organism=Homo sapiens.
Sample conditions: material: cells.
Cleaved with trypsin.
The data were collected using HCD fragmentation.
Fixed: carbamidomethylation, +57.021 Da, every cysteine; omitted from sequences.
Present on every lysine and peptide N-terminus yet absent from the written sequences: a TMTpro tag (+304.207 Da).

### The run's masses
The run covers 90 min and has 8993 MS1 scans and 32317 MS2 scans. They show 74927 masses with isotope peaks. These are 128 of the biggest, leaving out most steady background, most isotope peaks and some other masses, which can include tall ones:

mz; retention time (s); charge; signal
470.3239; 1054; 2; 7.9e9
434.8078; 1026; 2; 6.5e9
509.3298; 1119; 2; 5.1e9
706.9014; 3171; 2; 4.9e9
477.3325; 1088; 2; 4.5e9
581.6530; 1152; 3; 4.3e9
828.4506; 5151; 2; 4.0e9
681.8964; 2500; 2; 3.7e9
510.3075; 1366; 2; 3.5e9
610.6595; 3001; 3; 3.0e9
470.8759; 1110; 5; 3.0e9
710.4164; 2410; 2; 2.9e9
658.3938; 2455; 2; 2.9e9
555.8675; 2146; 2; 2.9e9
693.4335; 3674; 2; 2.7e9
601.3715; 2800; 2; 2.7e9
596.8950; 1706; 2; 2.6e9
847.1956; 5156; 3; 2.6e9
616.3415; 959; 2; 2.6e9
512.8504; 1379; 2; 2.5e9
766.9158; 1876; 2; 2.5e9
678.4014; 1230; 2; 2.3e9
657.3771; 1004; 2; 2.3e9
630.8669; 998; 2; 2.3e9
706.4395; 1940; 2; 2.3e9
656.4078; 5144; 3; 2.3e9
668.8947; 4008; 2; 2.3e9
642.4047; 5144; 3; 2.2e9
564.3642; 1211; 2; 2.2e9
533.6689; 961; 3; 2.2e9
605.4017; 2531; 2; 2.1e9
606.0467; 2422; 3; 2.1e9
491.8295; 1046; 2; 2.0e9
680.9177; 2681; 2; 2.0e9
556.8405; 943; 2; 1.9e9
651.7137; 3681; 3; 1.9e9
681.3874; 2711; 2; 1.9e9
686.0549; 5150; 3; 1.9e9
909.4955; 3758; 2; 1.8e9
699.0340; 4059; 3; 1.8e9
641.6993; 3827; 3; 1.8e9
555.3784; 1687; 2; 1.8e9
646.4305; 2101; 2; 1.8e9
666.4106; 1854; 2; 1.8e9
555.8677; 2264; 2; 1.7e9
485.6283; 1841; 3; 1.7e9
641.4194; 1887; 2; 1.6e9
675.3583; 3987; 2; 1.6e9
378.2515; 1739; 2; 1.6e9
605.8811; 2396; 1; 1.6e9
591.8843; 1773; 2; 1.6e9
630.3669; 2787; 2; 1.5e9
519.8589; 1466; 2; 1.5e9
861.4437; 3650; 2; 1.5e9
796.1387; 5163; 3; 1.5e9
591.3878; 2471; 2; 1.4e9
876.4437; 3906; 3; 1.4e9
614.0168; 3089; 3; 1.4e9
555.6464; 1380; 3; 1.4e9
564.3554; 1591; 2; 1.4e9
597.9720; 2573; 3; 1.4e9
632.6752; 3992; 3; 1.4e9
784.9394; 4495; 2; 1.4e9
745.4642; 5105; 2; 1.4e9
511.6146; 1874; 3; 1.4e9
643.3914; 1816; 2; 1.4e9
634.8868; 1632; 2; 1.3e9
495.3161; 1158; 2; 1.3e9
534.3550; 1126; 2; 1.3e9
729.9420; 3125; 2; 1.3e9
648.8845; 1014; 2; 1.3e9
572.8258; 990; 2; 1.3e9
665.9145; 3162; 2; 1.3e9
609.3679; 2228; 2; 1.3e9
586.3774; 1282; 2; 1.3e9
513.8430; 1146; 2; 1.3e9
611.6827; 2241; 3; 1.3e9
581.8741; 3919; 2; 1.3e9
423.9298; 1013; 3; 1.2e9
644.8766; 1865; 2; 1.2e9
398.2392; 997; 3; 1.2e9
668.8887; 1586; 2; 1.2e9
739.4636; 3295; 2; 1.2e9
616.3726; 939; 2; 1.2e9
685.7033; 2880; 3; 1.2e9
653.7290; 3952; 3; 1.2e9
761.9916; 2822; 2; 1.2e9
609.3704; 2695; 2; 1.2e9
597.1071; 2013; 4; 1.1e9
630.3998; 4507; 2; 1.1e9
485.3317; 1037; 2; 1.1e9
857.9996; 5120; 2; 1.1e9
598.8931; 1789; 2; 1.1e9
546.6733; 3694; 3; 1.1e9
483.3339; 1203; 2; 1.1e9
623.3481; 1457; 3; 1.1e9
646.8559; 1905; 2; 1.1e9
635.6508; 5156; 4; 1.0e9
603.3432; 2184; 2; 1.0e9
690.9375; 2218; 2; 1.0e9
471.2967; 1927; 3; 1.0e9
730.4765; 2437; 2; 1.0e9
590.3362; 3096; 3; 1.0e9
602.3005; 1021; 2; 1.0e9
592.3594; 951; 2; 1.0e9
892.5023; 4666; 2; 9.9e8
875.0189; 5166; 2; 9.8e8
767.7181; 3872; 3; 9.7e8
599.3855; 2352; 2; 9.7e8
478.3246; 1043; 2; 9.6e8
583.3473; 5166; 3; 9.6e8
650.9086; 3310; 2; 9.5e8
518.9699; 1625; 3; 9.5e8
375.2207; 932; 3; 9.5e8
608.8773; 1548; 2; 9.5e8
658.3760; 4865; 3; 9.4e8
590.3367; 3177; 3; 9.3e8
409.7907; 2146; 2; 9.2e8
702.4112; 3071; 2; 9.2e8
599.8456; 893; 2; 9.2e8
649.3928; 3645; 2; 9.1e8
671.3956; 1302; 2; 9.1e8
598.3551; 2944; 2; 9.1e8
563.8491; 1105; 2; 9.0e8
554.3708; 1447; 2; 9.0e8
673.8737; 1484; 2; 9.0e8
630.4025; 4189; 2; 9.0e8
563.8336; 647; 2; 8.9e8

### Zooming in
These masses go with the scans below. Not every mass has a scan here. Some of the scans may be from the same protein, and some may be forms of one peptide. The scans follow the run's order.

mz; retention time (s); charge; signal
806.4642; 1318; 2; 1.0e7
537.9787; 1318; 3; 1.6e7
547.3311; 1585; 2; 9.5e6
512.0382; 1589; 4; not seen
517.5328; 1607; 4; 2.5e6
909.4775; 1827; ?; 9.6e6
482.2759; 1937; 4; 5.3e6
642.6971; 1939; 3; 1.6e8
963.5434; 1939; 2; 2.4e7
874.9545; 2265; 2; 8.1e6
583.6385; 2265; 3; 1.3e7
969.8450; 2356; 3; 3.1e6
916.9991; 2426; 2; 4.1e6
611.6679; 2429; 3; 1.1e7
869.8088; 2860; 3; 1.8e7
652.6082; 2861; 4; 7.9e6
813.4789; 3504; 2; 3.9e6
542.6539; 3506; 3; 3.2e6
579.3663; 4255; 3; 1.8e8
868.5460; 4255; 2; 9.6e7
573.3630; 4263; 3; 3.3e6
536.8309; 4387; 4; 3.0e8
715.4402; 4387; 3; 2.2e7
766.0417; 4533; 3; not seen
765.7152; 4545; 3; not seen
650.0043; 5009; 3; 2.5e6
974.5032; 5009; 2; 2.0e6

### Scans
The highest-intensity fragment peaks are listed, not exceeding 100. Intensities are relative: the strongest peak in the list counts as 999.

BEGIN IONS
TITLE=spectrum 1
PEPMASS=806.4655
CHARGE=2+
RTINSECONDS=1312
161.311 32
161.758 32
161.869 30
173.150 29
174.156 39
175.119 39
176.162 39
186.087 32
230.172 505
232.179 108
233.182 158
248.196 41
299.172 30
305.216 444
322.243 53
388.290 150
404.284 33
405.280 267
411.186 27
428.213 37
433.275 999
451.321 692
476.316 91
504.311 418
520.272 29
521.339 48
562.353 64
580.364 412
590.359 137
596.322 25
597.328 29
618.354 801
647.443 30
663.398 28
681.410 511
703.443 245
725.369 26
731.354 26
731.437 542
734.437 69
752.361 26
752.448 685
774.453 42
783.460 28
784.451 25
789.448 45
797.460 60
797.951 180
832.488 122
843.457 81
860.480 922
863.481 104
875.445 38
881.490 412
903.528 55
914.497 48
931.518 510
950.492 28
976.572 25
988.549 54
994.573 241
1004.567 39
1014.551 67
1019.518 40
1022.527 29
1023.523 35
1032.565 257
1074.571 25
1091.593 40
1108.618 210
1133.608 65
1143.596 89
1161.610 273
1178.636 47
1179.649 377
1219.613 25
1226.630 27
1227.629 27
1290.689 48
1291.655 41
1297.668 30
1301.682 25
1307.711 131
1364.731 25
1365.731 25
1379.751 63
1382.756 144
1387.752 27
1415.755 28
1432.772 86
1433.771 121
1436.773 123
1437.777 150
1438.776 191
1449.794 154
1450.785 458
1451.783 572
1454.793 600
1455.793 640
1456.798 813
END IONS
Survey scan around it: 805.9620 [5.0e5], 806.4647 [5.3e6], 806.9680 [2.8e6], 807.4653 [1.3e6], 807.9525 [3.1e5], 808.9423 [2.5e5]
Fragment ions: int AN (186.087) | int ANL (299.172) | whole tag (305.216) | a1 (405.280) | int ANLE (428.213) | b1 (433.275) | y1 (451.321) | a2 (476.316) | b2 (504.311) | y2-H2O (562.353) | y2 (580.364) | a3 (590.359) | b3 (618.354) | y3-H2O (663.398) | y3 (681.410) | a4 (703.443) | b4 (731.437) | y4-H2O (734.437) | y4 (752.448) | prec-H2O^2 (797.460) | prec-NH3^2 (797.951) | a5 (832.488) | b5-NH3 (843.457) | b5 (860.480) | y5-H2O (863.481) | y5 (881.490) | a6 (903.528) | b6-NH3 (914.497) | b6 (931.518) | y6-H2O (976.572) | y6 (994.573) | a7 (1004.567) | b7-H2O (1014.551) | b7 (1032.565) | y7-NH3 (1091.593) | y7 (1108.618) | a8 (1133.608) | b8-H2O (1143.596) | b8 (1161.610) | y8 (1179.649)
Top hit: QANLEATEK (confident, 99%)
From: Golgin subfamily B member 1 (GOLGB1, Q14789)

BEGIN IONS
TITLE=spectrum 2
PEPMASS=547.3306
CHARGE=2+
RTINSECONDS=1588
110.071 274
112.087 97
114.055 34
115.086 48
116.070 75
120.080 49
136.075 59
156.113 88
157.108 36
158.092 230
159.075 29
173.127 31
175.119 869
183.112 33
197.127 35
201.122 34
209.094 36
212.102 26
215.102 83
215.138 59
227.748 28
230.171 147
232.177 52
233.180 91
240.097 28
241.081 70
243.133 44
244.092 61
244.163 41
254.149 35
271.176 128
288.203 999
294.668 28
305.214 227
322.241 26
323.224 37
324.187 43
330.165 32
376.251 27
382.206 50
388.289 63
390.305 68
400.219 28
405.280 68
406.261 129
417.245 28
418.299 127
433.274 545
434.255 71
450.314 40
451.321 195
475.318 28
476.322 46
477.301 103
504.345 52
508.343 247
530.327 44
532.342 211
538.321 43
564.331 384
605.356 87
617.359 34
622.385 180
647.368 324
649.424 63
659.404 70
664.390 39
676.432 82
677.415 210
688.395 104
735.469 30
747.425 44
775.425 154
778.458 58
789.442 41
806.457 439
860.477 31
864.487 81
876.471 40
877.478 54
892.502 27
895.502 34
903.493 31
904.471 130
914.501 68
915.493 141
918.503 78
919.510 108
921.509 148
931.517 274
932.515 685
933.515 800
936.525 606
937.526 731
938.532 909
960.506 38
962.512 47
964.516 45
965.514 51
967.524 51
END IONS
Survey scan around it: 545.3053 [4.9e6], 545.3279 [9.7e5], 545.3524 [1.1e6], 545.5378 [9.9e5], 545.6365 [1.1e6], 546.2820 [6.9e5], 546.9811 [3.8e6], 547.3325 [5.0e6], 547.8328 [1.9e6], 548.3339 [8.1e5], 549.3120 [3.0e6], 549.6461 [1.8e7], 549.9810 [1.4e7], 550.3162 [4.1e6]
Fragment ions: imm R-NH3 (112.087) | y1-H2O (157.108) | y1-NH3 (158.092) | y1 (175.119) | y2-NH3 (271.176) | y2 (288.203) | whole tag (305.214) | int SIE (330.165) | y3-NH3 (400.219) | b1 (406.261) | y3 (417.245) | b2 (477.301) | y4 (530.327) | prec-H2O^2 (538.321) | b3 (564.331) | y5 (617.359) | b4-H2O (659.404) | b4 (677.415) | y6 (688.395) | a5 (778.458) | b5 (806.457)
Top hit: TASIELR (likely, 75%); TASLEIR (unlikely, 20%)
From: Nuclear pore complex protein Nup205 (NUP205, Q92621) (or a close relative)

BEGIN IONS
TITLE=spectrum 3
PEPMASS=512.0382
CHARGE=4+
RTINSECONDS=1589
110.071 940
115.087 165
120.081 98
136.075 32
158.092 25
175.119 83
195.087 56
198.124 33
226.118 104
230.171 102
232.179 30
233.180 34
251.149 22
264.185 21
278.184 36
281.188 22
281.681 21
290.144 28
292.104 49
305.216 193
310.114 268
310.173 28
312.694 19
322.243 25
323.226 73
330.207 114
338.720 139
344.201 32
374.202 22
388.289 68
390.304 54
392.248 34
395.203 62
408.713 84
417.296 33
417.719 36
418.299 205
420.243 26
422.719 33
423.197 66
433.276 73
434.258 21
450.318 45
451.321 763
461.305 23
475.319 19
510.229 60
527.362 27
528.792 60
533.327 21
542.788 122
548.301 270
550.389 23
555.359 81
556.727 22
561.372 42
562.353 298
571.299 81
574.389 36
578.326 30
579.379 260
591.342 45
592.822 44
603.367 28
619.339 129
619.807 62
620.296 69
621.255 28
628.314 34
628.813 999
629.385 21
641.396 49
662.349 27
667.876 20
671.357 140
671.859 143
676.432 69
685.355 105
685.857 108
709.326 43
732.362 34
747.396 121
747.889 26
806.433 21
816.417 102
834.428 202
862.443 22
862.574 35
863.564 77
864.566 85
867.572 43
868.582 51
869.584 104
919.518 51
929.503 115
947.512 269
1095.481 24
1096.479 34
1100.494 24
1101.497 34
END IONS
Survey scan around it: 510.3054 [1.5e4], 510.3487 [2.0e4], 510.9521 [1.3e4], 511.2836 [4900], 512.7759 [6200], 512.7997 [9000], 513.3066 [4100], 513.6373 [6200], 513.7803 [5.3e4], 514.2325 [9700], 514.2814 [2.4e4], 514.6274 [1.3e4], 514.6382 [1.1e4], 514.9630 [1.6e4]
Fragment ions: imm H (110.071) | int HG (195.087) | int PQ-CO (198.124) | int PQ (226.118) | int LH (251.149) | y2-NH3^2 (281.681) | whole tag (305.216) | int HGD (310.114) | y3-NH3^2 (330.207) | y3^2 (338.720) | int SLHG (395.203) | int LHGD (423.197) | b1 (433.276) | y1 (451.321) | b7^2 (542.788) | b2 (548.301) | y2-H2O (561.372) | y2-NH3 (562.353) | b8^2 (571.299) | y2 (579.379) | a3 (591.342) | b3 (619.339) | b9-H2O^2 (619.807) | b9-NH3^2 (620.296) | b9^2 (628.813) | y3 (676.432) | b10^2 (685.355) | b10^2 13C (685.857) | b4 (747.396) | a5 (806.433) | b5-H2O (816.417) | b5 (834.428) | a6 (919.518) | b6-H2O (929.503) | b6 (947.512)
Top hit: QDAQSLHGDIPQK (confident, 99%)
From: Nucleolar RNA helicase 2 (DDX21, Q9NR30)

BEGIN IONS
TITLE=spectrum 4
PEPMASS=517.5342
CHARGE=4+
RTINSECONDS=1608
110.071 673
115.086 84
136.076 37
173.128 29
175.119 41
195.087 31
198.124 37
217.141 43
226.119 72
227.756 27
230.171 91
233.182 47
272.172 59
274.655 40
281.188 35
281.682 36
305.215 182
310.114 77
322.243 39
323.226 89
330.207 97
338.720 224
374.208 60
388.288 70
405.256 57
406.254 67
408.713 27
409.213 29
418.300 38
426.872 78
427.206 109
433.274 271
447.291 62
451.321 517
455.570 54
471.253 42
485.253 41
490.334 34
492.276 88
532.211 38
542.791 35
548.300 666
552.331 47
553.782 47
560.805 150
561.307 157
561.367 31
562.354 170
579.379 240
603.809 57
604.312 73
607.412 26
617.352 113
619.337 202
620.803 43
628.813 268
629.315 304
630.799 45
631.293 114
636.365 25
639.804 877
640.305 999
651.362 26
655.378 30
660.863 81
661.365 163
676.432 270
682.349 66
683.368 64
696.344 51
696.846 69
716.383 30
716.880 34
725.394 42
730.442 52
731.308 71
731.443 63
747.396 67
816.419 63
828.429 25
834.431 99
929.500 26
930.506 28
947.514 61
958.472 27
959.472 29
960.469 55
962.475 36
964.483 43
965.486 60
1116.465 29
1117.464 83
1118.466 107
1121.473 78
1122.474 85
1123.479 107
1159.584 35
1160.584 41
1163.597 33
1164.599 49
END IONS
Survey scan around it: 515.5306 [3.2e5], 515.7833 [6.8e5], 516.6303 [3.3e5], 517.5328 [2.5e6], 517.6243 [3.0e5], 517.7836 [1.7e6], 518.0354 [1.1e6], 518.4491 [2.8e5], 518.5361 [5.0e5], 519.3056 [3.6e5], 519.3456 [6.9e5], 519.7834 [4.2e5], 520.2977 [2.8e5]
Against scan 3, this peptide measures about 21.98 Da heavier. Shared peaks include scan 3's b4, b5, b6, b7^2, y1, y2, y3 and y3^2. Moved by the same mass, divided by the ion's charge: scan 3's b9^2 to 639.804, b10^2 to 696.344.
Fragment ions: imm H (110.071) | int HG (195.087) | int PQ-CO (198.124) | int PQ (226.119) | y2-NH3^2 (281.682) | whole tag (305.215) | y3-NH3^2 (330.207) | y3^2 (338.720) | y7^3 (374.208) | b1 (433.274) | y1 (451.321) | y6^2 (492.276) | b7^2 (542.791) | b2 (548.300) | y7^2 (560.805) | y7^2 13C (561.307) | y2-H2O (561.367) | y2-NH3 (562.354) | y2 (579.379) | y8^2 (617.352) | b3 (619.337) | b9-H2O^2 (630.799) | b9-NH3^2 (631.293) | b9^2 (639.804) | b9^2 13C (640.305) | y9^2 (660.863) | y3 (676.432) | b10^2 (696.344) | b10^2 13C (696.846) | y10-NH3^2 (716.383) | y10-NH3^2 13C (716.880) | b4 (747.396) | b5-H2O (816.419) | b5 (834.431) | b6-H2O (929.500) | b6-H2O 13C (930.506) | b6 (947.514)
Top hit: QDAQSLHGDIPQK, carrying a sodium ion in place of a proton (+21.982 Da) at an undetermined site (probable, 90%)
From: Nucleolar RNA helicase 2 (DDX21, Q9NR30)

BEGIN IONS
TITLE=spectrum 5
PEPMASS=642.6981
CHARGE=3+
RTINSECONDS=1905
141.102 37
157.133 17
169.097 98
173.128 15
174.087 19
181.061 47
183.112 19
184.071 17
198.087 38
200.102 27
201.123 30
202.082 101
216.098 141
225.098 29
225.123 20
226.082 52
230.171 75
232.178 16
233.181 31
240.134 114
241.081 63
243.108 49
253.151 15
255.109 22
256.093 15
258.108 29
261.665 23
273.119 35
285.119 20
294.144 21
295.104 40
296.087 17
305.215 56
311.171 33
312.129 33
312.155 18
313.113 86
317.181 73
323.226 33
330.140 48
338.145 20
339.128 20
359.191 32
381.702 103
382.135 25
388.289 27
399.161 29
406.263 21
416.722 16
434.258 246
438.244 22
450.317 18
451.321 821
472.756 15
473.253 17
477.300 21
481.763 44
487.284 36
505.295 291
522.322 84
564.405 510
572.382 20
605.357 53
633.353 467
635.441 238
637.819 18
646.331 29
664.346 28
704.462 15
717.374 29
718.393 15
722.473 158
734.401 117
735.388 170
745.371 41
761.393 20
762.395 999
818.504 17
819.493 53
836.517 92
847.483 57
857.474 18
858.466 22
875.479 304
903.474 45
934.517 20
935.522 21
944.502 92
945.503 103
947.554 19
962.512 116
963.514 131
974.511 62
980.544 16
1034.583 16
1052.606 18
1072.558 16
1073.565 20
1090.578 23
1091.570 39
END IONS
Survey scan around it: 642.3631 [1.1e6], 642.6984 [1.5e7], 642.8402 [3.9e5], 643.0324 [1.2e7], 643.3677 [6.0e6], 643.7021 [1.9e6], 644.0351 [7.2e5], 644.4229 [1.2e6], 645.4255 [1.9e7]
Fragment ions: int LS-CO (173.128) | int NS-CO (174.087) | int LS-H2O (183.112) | int NS-H2O (184.071) | int SQ-H2O (198.087) | int AQ (200.102) | int LS (201.123) | int NS (202.082) | int SQ (216.098) | int QN (243.108) | int NSA-H2O (255.109) | int QE (258.108) | int NSA (273.119) | whole tag (305.215) | int SQN-H2O (312.129) | int SQN (330.140) | a1 (406.263) | b1 (434.258) | y1 (451.321) | a2 (477.300) | b2-H2O (487.284) | b2 (505.295) | y2 (564.405) | a3 (605.357) | b3 (633.353) | y3 (635.441) | y4-H2O (704.462) | y4 (722.473) | a4 (734.401) | b4-NH3 (745.371) | b4 (762.395) | y5-H2O (818.504) | y5-NH3 (819.493) | y5 (836.517) | a5 (847.483) | b5-H2O (857.474) | b5 (875.479) | a6 (934.517) | a6 13C (935.522) | b6-H2O (944.502) | b6-H2O 13C (945.503) | y6-NH3 (947.554) | b6 (962.512) | b6 13C (963.514) | y7-NH3 (1034.583) | b7-H2O (1072.558) | b7-H2O 13C (1073.565) | b7 (1090.578)
Top hit: EAQELSQNSAIK (confident, 99%)
From: Nucleolar RNA helicase 2 (DDX21, Q9NR30)

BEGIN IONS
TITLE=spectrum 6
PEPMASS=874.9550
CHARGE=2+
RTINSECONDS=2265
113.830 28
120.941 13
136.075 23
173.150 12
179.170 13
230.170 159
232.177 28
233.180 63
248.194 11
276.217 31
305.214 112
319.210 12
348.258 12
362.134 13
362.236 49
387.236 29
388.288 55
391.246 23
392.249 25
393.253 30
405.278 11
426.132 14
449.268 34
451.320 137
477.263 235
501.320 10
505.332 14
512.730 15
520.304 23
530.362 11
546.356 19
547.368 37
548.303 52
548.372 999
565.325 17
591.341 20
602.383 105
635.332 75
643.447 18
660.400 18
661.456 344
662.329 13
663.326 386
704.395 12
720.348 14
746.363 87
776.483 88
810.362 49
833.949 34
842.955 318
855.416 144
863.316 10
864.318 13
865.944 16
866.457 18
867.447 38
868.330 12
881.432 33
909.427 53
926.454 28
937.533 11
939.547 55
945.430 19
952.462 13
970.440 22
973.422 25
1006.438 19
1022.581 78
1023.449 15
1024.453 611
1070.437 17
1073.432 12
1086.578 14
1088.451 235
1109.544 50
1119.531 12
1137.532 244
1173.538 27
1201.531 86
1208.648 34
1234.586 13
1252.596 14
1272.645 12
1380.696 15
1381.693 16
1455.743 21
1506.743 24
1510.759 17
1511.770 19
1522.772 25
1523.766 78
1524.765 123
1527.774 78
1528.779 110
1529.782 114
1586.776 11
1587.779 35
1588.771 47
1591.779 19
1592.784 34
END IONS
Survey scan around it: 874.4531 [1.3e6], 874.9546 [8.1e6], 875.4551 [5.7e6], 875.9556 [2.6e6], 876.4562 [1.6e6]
Fragment ions: imm Y (136.075) | whole tag (305.214) | b1 (362.236) | int DM[Oxidation]Y (426.132) | a2 (449.268) | y1 (451.320) | b2 (477.263) | a3 (520.304) | y2-H2O (530.362) | b3 (548.303) | y2 (548.372) | a4 (635.332) | y3-H2O (643.447) | y3 (661.456) | b4 (663.326) | b5-CH4SO (746.363) | y4 (776.483) | b5 (810.362) | prec-CH4SO^2 (842.955) | prec-H2O^2 (865.944) | b6-CH4SO (909.427) | y5 (939.547) | a6 (945.430) | b6 (973.422) | y6-CH4SO (1022.581) | b7-CH4SO (1024.453) | b7-H2O (1070.437) | y6 (1086.578) | b7 (1088.451) | b8-CH4SO (1137.532) | a8 (1173.538) | b8 (1201.531) | y8-CH4SO (1208.648) | b9-CH4SO (1234.586) | y8 (1272.645)
Top hit: GDADM[Oxidation]YDLPK (confident, 99%)
From: Emerin (EMD, P50402)

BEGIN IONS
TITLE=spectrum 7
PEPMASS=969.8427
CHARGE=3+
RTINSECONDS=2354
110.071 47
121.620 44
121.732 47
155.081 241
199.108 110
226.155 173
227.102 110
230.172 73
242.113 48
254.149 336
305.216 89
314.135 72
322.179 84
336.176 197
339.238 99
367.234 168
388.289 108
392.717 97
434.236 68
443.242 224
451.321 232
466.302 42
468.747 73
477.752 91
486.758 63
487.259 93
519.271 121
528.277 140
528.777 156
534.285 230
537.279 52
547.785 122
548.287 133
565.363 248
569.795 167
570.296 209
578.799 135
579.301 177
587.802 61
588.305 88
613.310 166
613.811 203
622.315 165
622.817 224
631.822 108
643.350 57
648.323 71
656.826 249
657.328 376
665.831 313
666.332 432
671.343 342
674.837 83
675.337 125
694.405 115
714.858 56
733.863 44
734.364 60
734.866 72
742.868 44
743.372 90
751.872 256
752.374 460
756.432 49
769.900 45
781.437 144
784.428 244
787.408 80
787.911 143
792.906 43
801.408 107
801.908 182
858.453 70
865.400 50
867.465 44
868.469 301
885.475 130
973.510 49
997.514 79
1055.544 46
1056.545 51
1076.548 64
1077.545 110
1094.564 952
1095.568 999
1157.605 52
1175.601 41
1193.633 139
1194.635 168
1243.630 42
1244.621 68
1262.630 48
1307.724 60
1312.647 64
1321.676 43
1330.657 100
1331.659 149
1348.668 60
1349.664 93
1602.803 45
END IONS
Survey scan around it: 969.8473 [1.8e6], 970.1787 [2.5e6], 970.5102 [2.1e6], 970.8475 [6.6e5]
Fragment ions: imm H (110.071) | int PG (155.081) | int PE-CO (199.108) | int PE (227.102) | int SPG (242.113) | int PGV (254.149) | whole tag (305.216) | int PES (314.135) | b3^2 (336.176) | int PGVI (367.234) | b4^2 (392.717) | b5-H2O^2 (434.236) | b5^2 (443.242) | y1 (451.321) | int PGVIV (466.302) | b6-H2O^2 (477.752) | b6^2 (486.758) | b7-H2O^2 (528.277) | b7-H2O^2 13C (528.777) | b2 (534.285) | b7^2 (537.279) | y7^2 (547.785) | y7^2 13C (548.287) | y2 (565.363) | b8-H2O^2 (578.799) | b8-H2O^2 13C (579.301) | b8^2 (587.802) | b8^2 13C (588.305) | b9-H2O^2 (622.315) | b9-H2O^2 13C (622.817) | a3 (643.350) | b10-H2O^2 (665.831) | b10-H2O^2 13C (666.332) | b3 (671.343) | b10^2 (674.837) | b10^2 13C (675.337) | y3 (694.405) | b12-H2O^2 (742.868) | b12^2 (751.872) | b12^2 13C (752.374) | a4 (756.432) | y4 (781.437) | b4 (784.428) | b13^2 (801.408) | b13^2 13C (801.908) | y14-H2O^2 (858.453) | y14^2 (867.465) | y5 (868.469) | b5 (885.475) | y6 (997.514) | b7-H2O (1055.544) | b7-H2O 13C (1056.545) | y7-H2O (1076.548) | y7-NH3 (1077.545) | y7 (1094.564) | y7 13C (1095.568) | y8 (1193.633) | y8 13C (1194.635) | b9-H2O (1243.630) | b10-H2O (1330.657) | b10-H2O 13C (1331.659) | b10 (1348.668) | b10 13C (1349.664)
Top hit: NDHLTSTTSSPGVIVPESSENK (confident, 99%)
From: Geminin (GMNN, O75496)

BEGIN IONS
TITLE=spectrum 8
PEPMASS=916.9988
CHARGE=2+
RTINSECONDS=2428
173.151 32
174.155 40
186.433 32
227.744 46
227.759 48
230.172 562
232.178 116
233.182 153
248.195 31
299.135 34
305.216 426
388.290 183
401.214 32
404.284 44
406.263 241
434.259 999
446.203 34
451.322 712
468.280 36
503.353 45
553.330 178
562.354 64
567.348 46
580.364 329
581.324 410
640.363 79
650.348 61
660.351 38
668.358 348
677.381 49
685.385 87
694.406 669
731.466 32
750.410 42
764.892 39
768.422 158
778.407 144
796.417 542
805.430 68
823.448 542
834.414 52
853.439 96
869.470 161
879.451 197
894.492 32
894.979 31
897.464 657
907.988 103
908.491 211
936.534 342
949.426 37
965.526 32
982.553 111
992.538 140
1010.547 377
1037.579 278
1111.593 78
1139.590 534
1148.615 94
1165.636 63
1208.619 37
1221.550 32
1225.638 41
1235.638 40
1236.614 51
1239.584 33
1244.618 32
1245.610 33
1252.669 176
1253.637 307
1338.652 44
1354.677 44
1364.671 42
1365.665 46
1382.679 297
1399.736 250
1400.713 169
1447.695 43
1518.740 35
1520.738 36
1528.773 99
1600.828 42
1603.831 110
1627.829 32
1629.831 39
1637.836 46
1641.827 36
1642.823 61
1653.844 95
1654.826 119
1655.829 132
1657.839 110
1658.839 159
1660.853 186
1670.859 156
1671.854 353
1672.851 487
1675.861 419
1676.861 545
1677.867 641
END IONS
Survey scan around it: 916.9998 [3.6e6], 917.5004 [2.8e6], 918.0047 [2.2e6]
Fragment ions: whole tag (305.216) | a1 (406.263) | b1 (434.259) | y1 (451.322) | a2 (553.330) | y2-H2O (562.354) | y2 (580.364) | b2 (581.324) | a3 (640.363) | b3-H2O (650.348) | b3 (668.358) | y3-NH3 (677.381) | y3 (694.406) | a4 (768.422) | b4-H2O (778.407) | b4 (796.417) | y4-H2O (805.430) | y4 (823.448) | a5 (869.470) | b5-H2O (879.451) | b5 (897.464) | prec-H2O^2 (907.988) | prec-NH3^2 (908.491) | y5 (936.534) | a6 (982.553) | b6-H2O (992.538) | b6 (1010.547) | y6 (1037.579) | a7 (1111.593) | b7 (1139.590) | y7-NH3 (1148.615) | y7 (1165.636) | a8 (1225.638) | b8-NH3 (1236.614) | y8 (1252.669) | b8 (1253.637) | a9 (1354.677) | b9-H2O (1364.671) | b9-H2O 13C (1365.665) | b9 (1382.679) | y9 (1399.736)
Top hit: EFSQTLENEK (confident, 99%)
From: Golgin subfamily B member 1 (GOLGB1, Q14789)

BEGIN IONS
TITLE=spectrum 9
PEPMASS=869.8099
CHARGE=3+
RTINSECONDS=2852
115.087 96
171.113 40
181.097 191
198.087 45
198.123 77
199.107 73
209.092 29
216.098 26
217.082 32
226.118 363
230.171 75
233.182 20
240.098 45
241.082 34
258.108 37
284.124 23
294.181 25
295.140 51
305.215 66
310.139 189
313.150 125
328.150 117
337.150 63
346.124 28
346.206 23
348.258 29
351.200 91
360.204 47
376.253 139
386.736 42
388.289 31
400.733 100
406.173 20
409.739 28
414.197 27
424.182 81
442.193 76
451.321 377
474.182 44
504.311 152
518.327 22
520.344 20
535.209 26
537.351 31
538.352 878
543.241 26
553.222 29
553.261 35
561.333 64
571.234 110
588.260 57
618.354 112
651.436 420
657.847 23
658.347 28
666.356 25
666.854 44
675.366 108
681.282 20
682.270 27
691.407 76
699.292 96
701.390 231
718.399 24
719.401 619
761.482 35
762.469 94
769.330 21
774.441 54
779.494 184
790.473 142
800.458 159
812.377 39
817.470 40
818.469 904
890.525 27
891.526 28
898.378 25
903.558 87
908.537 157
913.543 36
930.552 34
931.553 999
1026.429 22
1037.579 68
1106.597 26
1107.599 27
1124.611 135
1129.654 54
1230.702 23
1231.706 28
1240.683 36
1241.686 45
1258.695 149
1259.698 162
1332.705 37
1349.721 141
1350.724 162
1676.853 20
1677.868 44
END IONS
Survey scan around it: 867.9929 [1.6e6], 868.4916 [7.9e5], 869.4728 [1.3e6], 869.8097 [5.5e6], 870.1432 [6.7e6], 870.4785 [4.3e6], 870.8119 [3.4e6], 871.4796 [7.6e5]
Fragment ions: int PT-CO (171.113) | int PT-H2O (181.097) | int QS-H2O (198.087) | int PQ-CO (198.123) | int PT (199.107) | int QS (216.098) | int SE (217.082) | int PQ (226.118) | int EQ-H2O (240.098) | int EQ (258.108) | int PQS-H2O (295.140) | whole tag (305.215) | int PTE-H2O (310.139) | int PQS (313.150) | int PTE (328.150) | int SEE (346.124) | a1 (348.258) | b1 (376.253) | int EPQS (442.193) | y1 (451.321) | int QSEE (474.182) | b2 (504.311) | y2-H2O (520.344) | y2 (538.352) | int PTEPQ (553.261) | b3 (561.333) | int PQSEE (571.234) | b4 (618.354) | y3 (651.436) | y9-H2O^2 (666.356) | y9-NH3^2 (666.854) | y9^2 (675.366) | a5 (691.407) | int PQSEEQ (699.292) | b5-H2O (701.390) | b5 (719.401) | y4-H2O (761.482) | y4-NH3 (762.469) | y4 (779.494) | a6 (790.473) | b6-H2O (800.458) | b6 (818.469) | y5-H2O (890.525) | y5-H2O 13C (891.526) | a7 (903.558) | y5 (908.537) | b7-H2O (913.543) | b7 (931.553) | y6 (1037.579) | y7-H2O (1106.597) | y7-H2O 13C (1107.599) | y7 (1124.611) | b9 (1129.654) | a10 (1230.702) | a10 13C (1231.706) | b10-H2O (1240.683) | b10-H2O 13C (1241.686) | b10 (1258.695) | b10 13C (1259.698) | y9-NH3 (1332.705) | y9 (1349.721) | y9 13C (1350.724) | y12 (1676.853)
Top hit: AQGGTVLPTEPQSEEQLSK (confident, 99%)
From: Golgin subfamily B member 1 (GOLGB1, Q14789)

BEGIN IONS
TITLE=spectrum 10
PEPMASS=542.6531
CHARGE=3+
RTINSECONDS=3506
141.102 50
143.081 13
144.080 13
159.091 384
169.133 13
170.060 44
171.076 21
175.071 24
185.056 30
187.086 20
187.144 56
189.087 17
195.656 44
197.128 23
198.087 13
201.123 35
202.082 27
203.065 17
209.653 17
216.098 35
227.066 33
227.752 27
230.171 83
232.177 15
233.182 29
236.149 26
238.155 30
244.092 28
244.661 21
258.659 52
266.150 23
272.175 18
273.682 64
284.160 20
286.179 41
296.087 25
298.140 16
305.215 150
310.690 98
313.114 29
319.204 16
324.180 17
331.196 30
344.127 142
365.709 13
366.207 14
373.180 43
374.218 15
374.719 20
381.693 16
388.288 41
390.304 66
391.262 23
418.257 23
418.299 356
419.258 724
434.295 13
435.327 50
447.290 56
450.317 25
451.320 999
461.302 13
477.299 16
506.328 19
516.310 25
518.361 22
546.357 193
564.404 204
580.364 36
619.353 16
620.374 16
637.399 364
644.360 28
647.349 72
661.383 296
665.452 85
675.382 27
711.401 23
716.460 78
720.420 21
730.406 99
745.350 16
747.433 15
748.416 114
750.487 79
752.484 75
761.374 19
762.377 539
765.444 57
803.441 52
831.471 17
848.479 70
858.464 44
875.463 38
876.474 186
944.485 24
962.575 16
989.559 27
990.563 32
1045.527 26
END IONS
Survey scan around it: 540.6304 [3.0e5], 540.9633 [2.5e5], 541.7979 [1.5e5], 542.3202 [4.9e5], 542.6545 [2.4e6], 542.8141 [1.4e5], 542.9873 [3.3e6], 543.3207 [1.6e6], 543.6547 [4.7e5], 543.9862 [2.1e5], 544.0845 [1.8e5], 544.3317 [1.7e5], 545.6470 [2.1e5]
Fragment ions: imm W (159.091) | int DS-CO (175.071) | int DS-H2O (185.056) | int SQ-H2O (198.087) | int DS (203.065) | int SQ (216.098) | int QD (244.092) | whole tag (305.215) | y2-NH3^2 (310.690) | y2^2 (319.204) | a1 (390.304) | b1 (418.299) | y1-NH3 (434.295) | y1 (451.320) | a2 (518.361) | b2 (546.357) | y2-NH3 (620.374) | y2 (637.399) | b3-NH3 (644.360) | b3 (661.383) | a4 (720.420) | b4-H2O (730.406) | b4 (748.416) | y3 (750.487) | a5 (848.479) | b5-H2O (858.464) | b5 (876.474) | b6 (989.559) | b6 13C (990.563)
Top hit: LQDSQLWK (confident, 99%)
From: Nuclear pore complex protein Nup205 (NUP205, Q92621)

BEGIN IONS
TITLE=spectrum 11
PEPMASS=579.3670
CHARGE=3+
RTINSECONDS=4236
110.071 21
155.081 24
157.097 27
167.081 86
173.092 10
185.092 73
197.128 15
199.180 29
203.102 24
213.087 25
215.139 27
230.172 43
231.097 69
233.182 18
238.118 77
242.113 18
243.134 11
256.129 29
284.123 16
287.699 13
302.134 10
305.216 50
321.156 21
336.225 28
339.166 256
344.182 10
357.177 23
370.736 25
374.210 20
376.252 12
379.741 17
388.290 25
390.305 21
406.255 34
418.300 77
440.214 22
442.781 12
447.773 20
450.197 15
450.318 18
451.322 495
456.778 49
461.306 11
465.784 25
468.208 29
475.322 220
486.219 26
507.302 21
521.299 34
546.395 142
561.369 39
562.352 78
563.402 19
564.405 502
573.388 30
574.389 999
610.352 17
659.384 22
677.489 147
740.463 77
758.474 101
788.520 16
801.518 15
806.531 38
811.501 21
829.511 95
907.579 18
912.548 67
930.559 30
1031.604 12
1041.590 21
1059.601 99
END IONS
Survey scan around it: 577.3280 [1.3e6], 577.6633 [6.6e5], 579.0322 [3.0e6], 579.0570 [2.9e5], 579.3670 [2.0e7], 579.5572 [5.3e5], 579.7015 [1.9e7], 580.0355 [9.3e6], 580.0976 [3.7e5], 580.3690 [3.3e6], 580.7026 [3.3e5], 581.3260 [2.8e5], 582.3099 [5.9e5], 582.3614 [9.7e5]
Fragment ions: int AT-H2O (155.081) | int GV (157.097) | int PS-H2O (167.081) | int AT (173.092) | int PS (185.092) | int VP (197.128) | int TE-CO (203.102) | int TE-H2O (213.087) | int EI-CO (215.139) | int TE (231.097) | int PSA-H2O (238.118) | int EI (243.134) | int PSA (256.129) | int ATE-H2O (284.123) | int ATE (302.134) | whole tag (305.216) | int TEI (344.182) | int PSAT (357.177) | a1 (390.305) | b1 (418.300) | y1 (451.322) | b2 (475.322) | int PSATE (486.219) | a3 (546.395) | y2 (564.405) | b3 (574.389) | y3 (677.489) | b5-H2O (740.463) | b5 (758.474) | y4-H2O (788.520) | a6 (801.518) | y4 (806.531) | b6-H2O (811.501) | b6 (829.511) | y5 (907.579) | b7-H2O (912.548) | b7 (930.559) | a8 (1031.604) | b8-H2O (1041.590) | b8 (1059.601)
Top hit: IGVPSATEIIK (confident, 99%)
From: Nucleolar RNA helicase 2 (DDX21, Q9NR30)

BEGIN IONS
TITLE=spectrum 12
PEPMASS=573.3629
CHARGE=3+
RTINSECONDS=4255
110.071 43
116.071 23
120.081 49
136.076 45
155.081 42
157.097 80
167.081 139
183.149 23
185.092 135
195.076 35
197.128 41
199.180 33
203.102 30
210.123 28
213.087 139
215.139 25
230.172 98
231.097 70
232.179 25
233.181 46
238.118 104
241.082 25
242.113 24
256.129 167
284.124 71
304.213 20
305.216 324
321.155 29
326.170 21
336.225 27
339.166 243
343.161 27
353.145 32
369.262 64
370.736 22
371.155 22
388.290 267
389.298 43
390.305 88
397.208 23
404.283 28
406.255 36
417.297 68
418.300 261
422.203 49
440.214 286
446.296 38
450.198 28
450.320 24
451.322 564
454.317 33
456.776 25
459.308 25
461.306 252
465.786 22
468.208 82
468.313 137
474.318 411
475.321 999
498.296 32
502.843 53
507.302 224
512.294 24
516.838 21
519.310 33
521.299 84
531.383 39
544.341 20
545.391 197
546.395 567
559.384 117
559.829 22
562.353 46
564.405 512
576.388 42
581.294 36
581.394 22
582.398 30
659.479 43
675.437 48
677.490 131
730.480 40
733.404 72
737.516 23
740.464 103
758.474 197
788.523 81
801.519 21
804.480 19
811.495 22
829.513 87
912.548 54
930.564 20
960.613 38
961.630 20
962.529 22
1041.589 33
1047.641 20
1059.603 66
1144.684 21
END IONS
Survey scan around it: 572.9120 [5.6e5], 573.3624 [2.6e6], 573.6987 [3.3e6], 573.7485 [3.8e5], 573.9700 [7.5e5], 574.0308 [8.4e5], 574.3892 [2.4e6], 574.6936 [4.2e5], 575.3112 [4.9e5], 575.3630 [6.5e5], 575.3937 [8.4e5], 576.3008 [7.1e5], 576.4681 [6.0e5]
Fragment ions: none made
Top hit: no confident match

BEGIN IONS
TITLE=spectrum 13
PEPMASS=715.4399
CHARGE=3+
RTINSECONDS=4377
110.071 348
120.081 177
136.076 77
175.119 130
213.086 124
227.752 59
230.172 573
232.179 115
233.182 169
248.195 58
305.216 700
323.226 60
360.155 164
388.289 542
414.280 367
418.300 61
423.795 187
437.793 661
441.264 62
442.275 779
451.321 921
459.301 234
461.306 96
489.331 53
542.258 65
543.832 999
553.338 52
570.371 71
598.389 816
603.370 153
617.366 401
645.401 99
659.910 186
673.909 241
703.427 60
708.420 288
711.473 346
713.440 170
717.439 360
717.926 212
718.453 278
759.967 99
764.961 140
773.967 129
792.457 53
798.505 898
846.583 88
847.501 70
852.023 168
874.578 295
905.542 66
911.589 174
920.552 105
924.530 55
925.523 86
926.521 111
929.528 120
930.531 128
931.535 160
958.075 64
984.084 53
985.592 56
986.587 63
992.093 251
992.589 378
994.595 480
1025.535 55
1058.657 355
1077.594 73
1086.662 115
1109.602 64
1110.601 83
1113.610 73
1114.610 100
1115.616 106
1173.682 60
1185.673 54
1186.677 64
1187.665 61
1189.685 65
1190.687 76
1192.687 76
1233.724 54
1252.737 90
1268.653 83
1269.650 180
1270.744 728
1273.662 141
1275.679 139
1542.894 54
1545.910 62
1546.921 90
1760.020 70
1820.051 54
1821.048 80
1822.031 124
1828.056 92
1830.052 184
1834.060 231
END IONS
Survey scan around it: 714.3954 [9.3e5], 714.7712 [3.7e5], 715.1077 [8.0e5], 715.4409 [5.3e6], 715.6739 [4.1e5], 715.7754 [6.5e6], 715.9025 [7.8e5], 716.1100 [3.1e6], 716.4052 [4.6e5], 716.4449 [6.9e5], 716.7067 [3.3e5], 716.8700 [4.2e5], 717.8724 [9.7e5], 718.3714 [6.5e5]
Fragment ions: imm H (110.071) | imm F (120.081) | int PD (213.086) | whole tag (305.216) | int PDF (360.155) | a1 (414.280) | b2^2 (437.793) | b1 (442.275) | y1 (451.321) | b4^2 (543.832) | y2 (598.389) | b5^2 (617.366) | b6^2 (673.909) | b7-H2O^2 (708.420) | y3 (711.473) | b8-H2O^2 (764.961) | b8^2 (773.967) | int KPDF (792.457) | y4 (798.505) | a2 (846.583) | b9^2 (847.501) | y9^2 (852.023) | b2 (874.578) | y5 (911.589) | y6 (1058.657) | b4 (1086.662) | y7 (1173.682) | b5 (1233.724) | y8-H2O (1252.737) | y8 (1270.744) | b8 (1546.921)
Top hit: HKPDFISLFK (confident, 99%)
From: Nuclear pore complex protein Nup205 (NUP205, Q92621)

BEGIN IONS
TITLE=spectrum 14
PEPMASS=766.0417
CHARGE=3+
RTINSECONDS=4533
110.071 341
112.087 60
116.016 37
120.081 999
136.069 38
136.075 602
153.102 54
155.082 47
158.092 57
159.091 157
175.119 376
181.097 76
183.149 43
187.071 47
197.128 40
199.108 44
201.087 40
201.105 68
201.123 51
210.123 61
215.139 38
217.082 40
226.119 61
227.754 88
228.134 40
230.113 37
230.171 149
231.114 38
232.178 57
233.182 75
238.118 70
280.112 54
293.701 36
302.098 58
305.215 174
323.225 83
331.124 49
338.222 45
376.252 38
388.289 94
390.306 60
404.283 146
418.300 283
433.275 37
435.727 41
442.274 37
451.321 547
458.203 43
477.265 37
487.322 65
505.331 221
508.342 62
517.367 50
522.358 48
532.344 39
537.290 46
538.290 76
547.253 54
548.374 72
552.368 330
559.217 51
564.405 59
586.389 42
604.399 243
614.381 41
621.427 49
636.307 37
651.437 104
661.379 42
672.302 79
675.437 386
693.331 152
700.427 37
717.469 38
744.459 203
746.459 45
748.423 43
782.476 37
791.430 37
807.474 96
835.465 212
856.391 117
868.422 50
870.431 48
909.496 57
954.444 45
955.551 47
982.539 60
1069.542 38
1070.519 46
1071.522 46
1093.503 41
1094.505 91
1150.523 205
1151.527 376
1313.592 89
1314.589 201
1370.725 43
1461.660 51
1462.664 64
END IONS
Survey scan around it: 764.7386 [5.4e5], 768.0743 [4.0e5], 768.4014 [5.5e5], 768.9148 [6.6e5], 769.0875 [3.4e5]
Fragment ions: none made
Top hit: no peptide assigned

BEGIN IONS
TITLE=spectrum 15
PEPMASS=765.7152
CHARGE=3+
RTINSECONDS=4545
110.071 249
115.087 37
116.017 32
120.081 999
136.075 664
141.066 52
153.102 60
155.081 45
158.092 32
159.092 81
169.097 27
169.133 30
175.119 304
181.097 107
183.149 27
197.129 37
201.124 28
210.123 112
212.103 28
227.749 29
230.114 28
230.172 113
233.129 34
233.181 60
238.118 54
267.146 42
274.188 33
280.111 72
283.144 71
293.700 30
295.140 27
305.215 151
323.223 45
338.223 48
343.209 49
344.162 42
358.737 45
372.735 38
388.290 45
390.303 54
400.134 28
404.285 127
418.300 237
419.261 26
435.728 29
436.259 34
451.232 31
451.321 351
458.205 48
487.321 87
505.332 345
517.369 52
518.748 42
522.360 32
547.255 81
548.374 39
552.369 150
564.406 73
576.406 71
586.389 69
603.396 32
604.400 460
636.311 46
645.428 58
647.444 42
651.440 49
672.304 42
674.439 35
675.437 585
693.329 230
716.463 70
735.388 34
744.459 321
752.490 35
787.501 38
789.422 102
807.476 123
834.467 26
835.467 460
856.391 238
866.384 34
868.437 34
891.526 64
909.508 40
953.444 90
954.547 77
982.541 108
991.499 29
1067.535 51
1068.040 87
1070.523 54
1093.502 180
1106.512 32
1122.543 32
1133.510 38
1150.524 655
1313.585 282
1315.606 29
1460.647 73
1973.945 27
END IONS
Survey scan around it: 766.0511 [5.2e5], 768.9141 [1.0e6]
Fragment ions: imm F (120.081) | imm Y (136.075) | int GT[Dehydrated] (141.066) | int T[Dehydrated]P-CO (153.102) | y1-NH3 (158.092) | y1 (175.119) | int T[Dehydrated]P (181.097) | int GT[Dehydrated]P (238.118) | int GGT[Dehydrated]P (295.140) | whole tag (305.215) | int T[Dehydrated]PY (344.162) | a1 (390.303) | b1 (418.300) | y3 (451.232) | b2-H2O (487.321) | b2 (505.332) | y9^2 (518.748) | y10^2 (547.255) | a3 (576.406) | b3-H2O (586.389) | b3 (604.400) | y5 (636.311) | a4 (647.444) | b4 (675.437) | y6 (693.329) | a5 (807.476) | b5 (835.467) | y7 (856.391) | y8 (953.444) | b6 (982.541) | y10 (1093.502) | y11-NH3 (1133.510) | y11 (1150.524) | y12 (1313.585) | y13 (1460.647) | b16-H2O (1973.945)
Top hit: LSVACFYGGT[Dehydrated]PYGGQFER (probable, 90%)
From: Nucleolar RNA helicase 2 (DDX21, Q9NR30)

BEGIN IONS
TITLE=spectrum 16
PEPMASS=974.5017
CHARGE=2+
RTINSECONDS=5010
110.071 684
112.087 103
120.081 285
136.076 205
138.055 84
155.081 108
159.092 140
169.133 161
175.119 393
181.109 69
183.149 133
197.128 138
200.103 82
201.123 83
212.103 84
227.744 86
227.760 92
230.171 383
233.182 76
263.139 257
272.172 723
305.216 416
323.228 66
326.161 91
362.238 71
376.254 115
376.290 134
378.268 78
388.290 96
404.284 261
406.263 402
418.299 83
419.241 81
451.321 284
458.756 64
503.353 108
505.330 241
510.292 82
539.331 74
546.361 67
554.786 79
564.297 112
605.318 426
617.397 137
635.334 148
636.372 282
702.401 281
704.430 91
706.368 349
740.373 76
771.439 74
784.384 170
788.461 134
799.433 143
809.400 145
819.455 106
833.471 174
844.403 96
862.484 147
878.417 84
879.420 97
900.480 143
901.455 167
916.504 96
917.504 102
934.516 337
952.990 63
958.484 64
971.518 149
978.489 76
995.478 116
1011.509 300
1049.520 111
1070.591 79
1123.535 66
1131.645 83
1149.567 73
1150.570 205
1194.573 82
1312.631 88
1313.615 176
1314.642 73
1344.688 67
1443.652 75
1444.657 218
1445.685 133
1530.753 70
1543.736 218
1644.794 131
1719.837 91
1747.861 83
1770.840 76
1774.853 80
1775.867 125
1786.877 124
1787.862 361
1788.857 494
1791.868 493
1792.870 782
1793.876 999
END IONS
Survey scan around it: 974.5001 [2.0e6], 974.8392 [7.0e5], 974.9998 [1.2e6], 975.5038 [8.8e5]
Fragment ions: imm R-NH3 (112.087) | imm F (120.081) | imm Y (136.076) | imm W (159.092) | y2 (263.139) | whole tag (305.216) | a1 (378.268) | b1 (406.263) | y3 (419.241) | b2 (505.330) | y4 (605.318) | b3 (636.372) | a4 (771.439) | b4 (799.433) | y7 (878.417) | b5 (900.480) | b6 (971.518) | b7 (1070.591) | y10 (1149.567) | y11 (1312.631) | y12 (1443.652)
Top hit: TVMYTAVGSEWRPF (confident, 99%)
From: Mitochondrial chaperone BCS1 (BCS1L, Q9Y276)

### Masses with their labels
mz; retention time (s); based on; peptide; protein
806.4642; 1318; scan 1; QANLEATEK; GOLGB1
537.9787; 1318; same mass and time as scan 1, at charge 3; QANLEATEK; GOLGB1
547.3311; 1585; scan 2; TASIELR (I or L uncertain); NUP205 (or a close relative)
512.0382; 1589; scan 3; QDAQSLHGDIPQK; DDX21
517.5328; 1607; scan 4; QDAQSLHGDIPQK and a sodium ion in place of a proton (+21.982 Da), position not fixed by the fragments; DDX21
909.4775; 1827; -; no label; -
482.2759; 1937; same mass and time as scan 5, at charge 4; EAQELSQNSAIK; DDX21
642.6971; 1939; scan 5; EAQELSQNSAIK; DDX21
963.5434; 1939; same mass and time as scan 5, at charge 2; EAQELSQNSAIK; DDX21
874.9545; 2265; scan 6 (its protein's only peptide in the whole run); GDADM[Oxidation]YDLPK; EMD (rests on one peptide)
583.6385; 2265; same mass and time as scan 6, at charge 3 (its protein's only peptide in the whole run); GDADM[Oxidation]YDLPK; EMD (rests on one peptide)
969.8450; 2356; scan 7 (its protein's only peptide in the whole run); NDHLTSTTSSPGVIVPESSENK; GMNN (rests on one peptide)
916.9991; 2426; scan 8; EFSQTLENEK; GOLGB1
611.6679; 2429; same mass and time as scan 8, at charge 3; EFSQTLENEK; GOLGB1
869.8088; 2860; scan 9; AQGGTVLPTEPQSEEQLSK; GOLGB1
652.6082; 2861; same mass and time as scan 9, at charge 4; AQGGTVLPTEPQSEEQLSK; GOLGB1
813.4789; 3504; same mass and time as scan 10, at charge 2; LQDSQLWK; NUP205
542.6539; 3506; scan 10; LQDSQLWK; NUP205
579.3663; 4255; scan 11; IGVPSATEIIK; DDX21
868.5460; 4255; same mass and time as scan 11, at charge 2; IGVPSATEIIK; DDX21
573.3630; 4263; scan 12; no label; -
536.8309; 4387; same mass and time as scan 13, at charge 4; HKPDFISLFK; NUP205
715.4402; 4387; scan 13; HKPDFISLFK; NUP205
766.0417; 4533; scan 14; no label; -
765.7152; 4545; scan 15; LSVACFYGGT[Dehydrated]PYGGQFER; DDX21
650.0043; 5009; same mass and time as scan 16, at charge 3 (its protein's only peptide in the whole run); TVMYTAVGSEWRPF; BCS1L (rests on one peptide)
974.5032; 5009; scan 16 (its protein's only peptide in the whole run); TVMYTAVGSEWRPF; BCS1L (rests on one peptide)

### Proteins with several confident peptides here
- Scans 1, 8 and 9: 3 peptides of Golgin subfamily B member 1 (GOLGB1, Q14789). These scans cover residues 116-134, 1770-1778 and 1861-1870 of its 3259 residues.
- Scans 2, 10 and 13: 3 peptides of Nuclear pore complex protein Nup205 (NUP205, Q92621). These scans cover residues 46-55, 314-321 and 1119-1125 of its 2012 residues. 1 of the peptides could also come from a close relative.
- Scans 3, 4, 5, 11 and 15: 4 peptides of Nucleolar RNA helicase 2 (DDX21, Q9NR30). These scans cover residues 287-304, 450-474 and 563-573 of its 783 residues.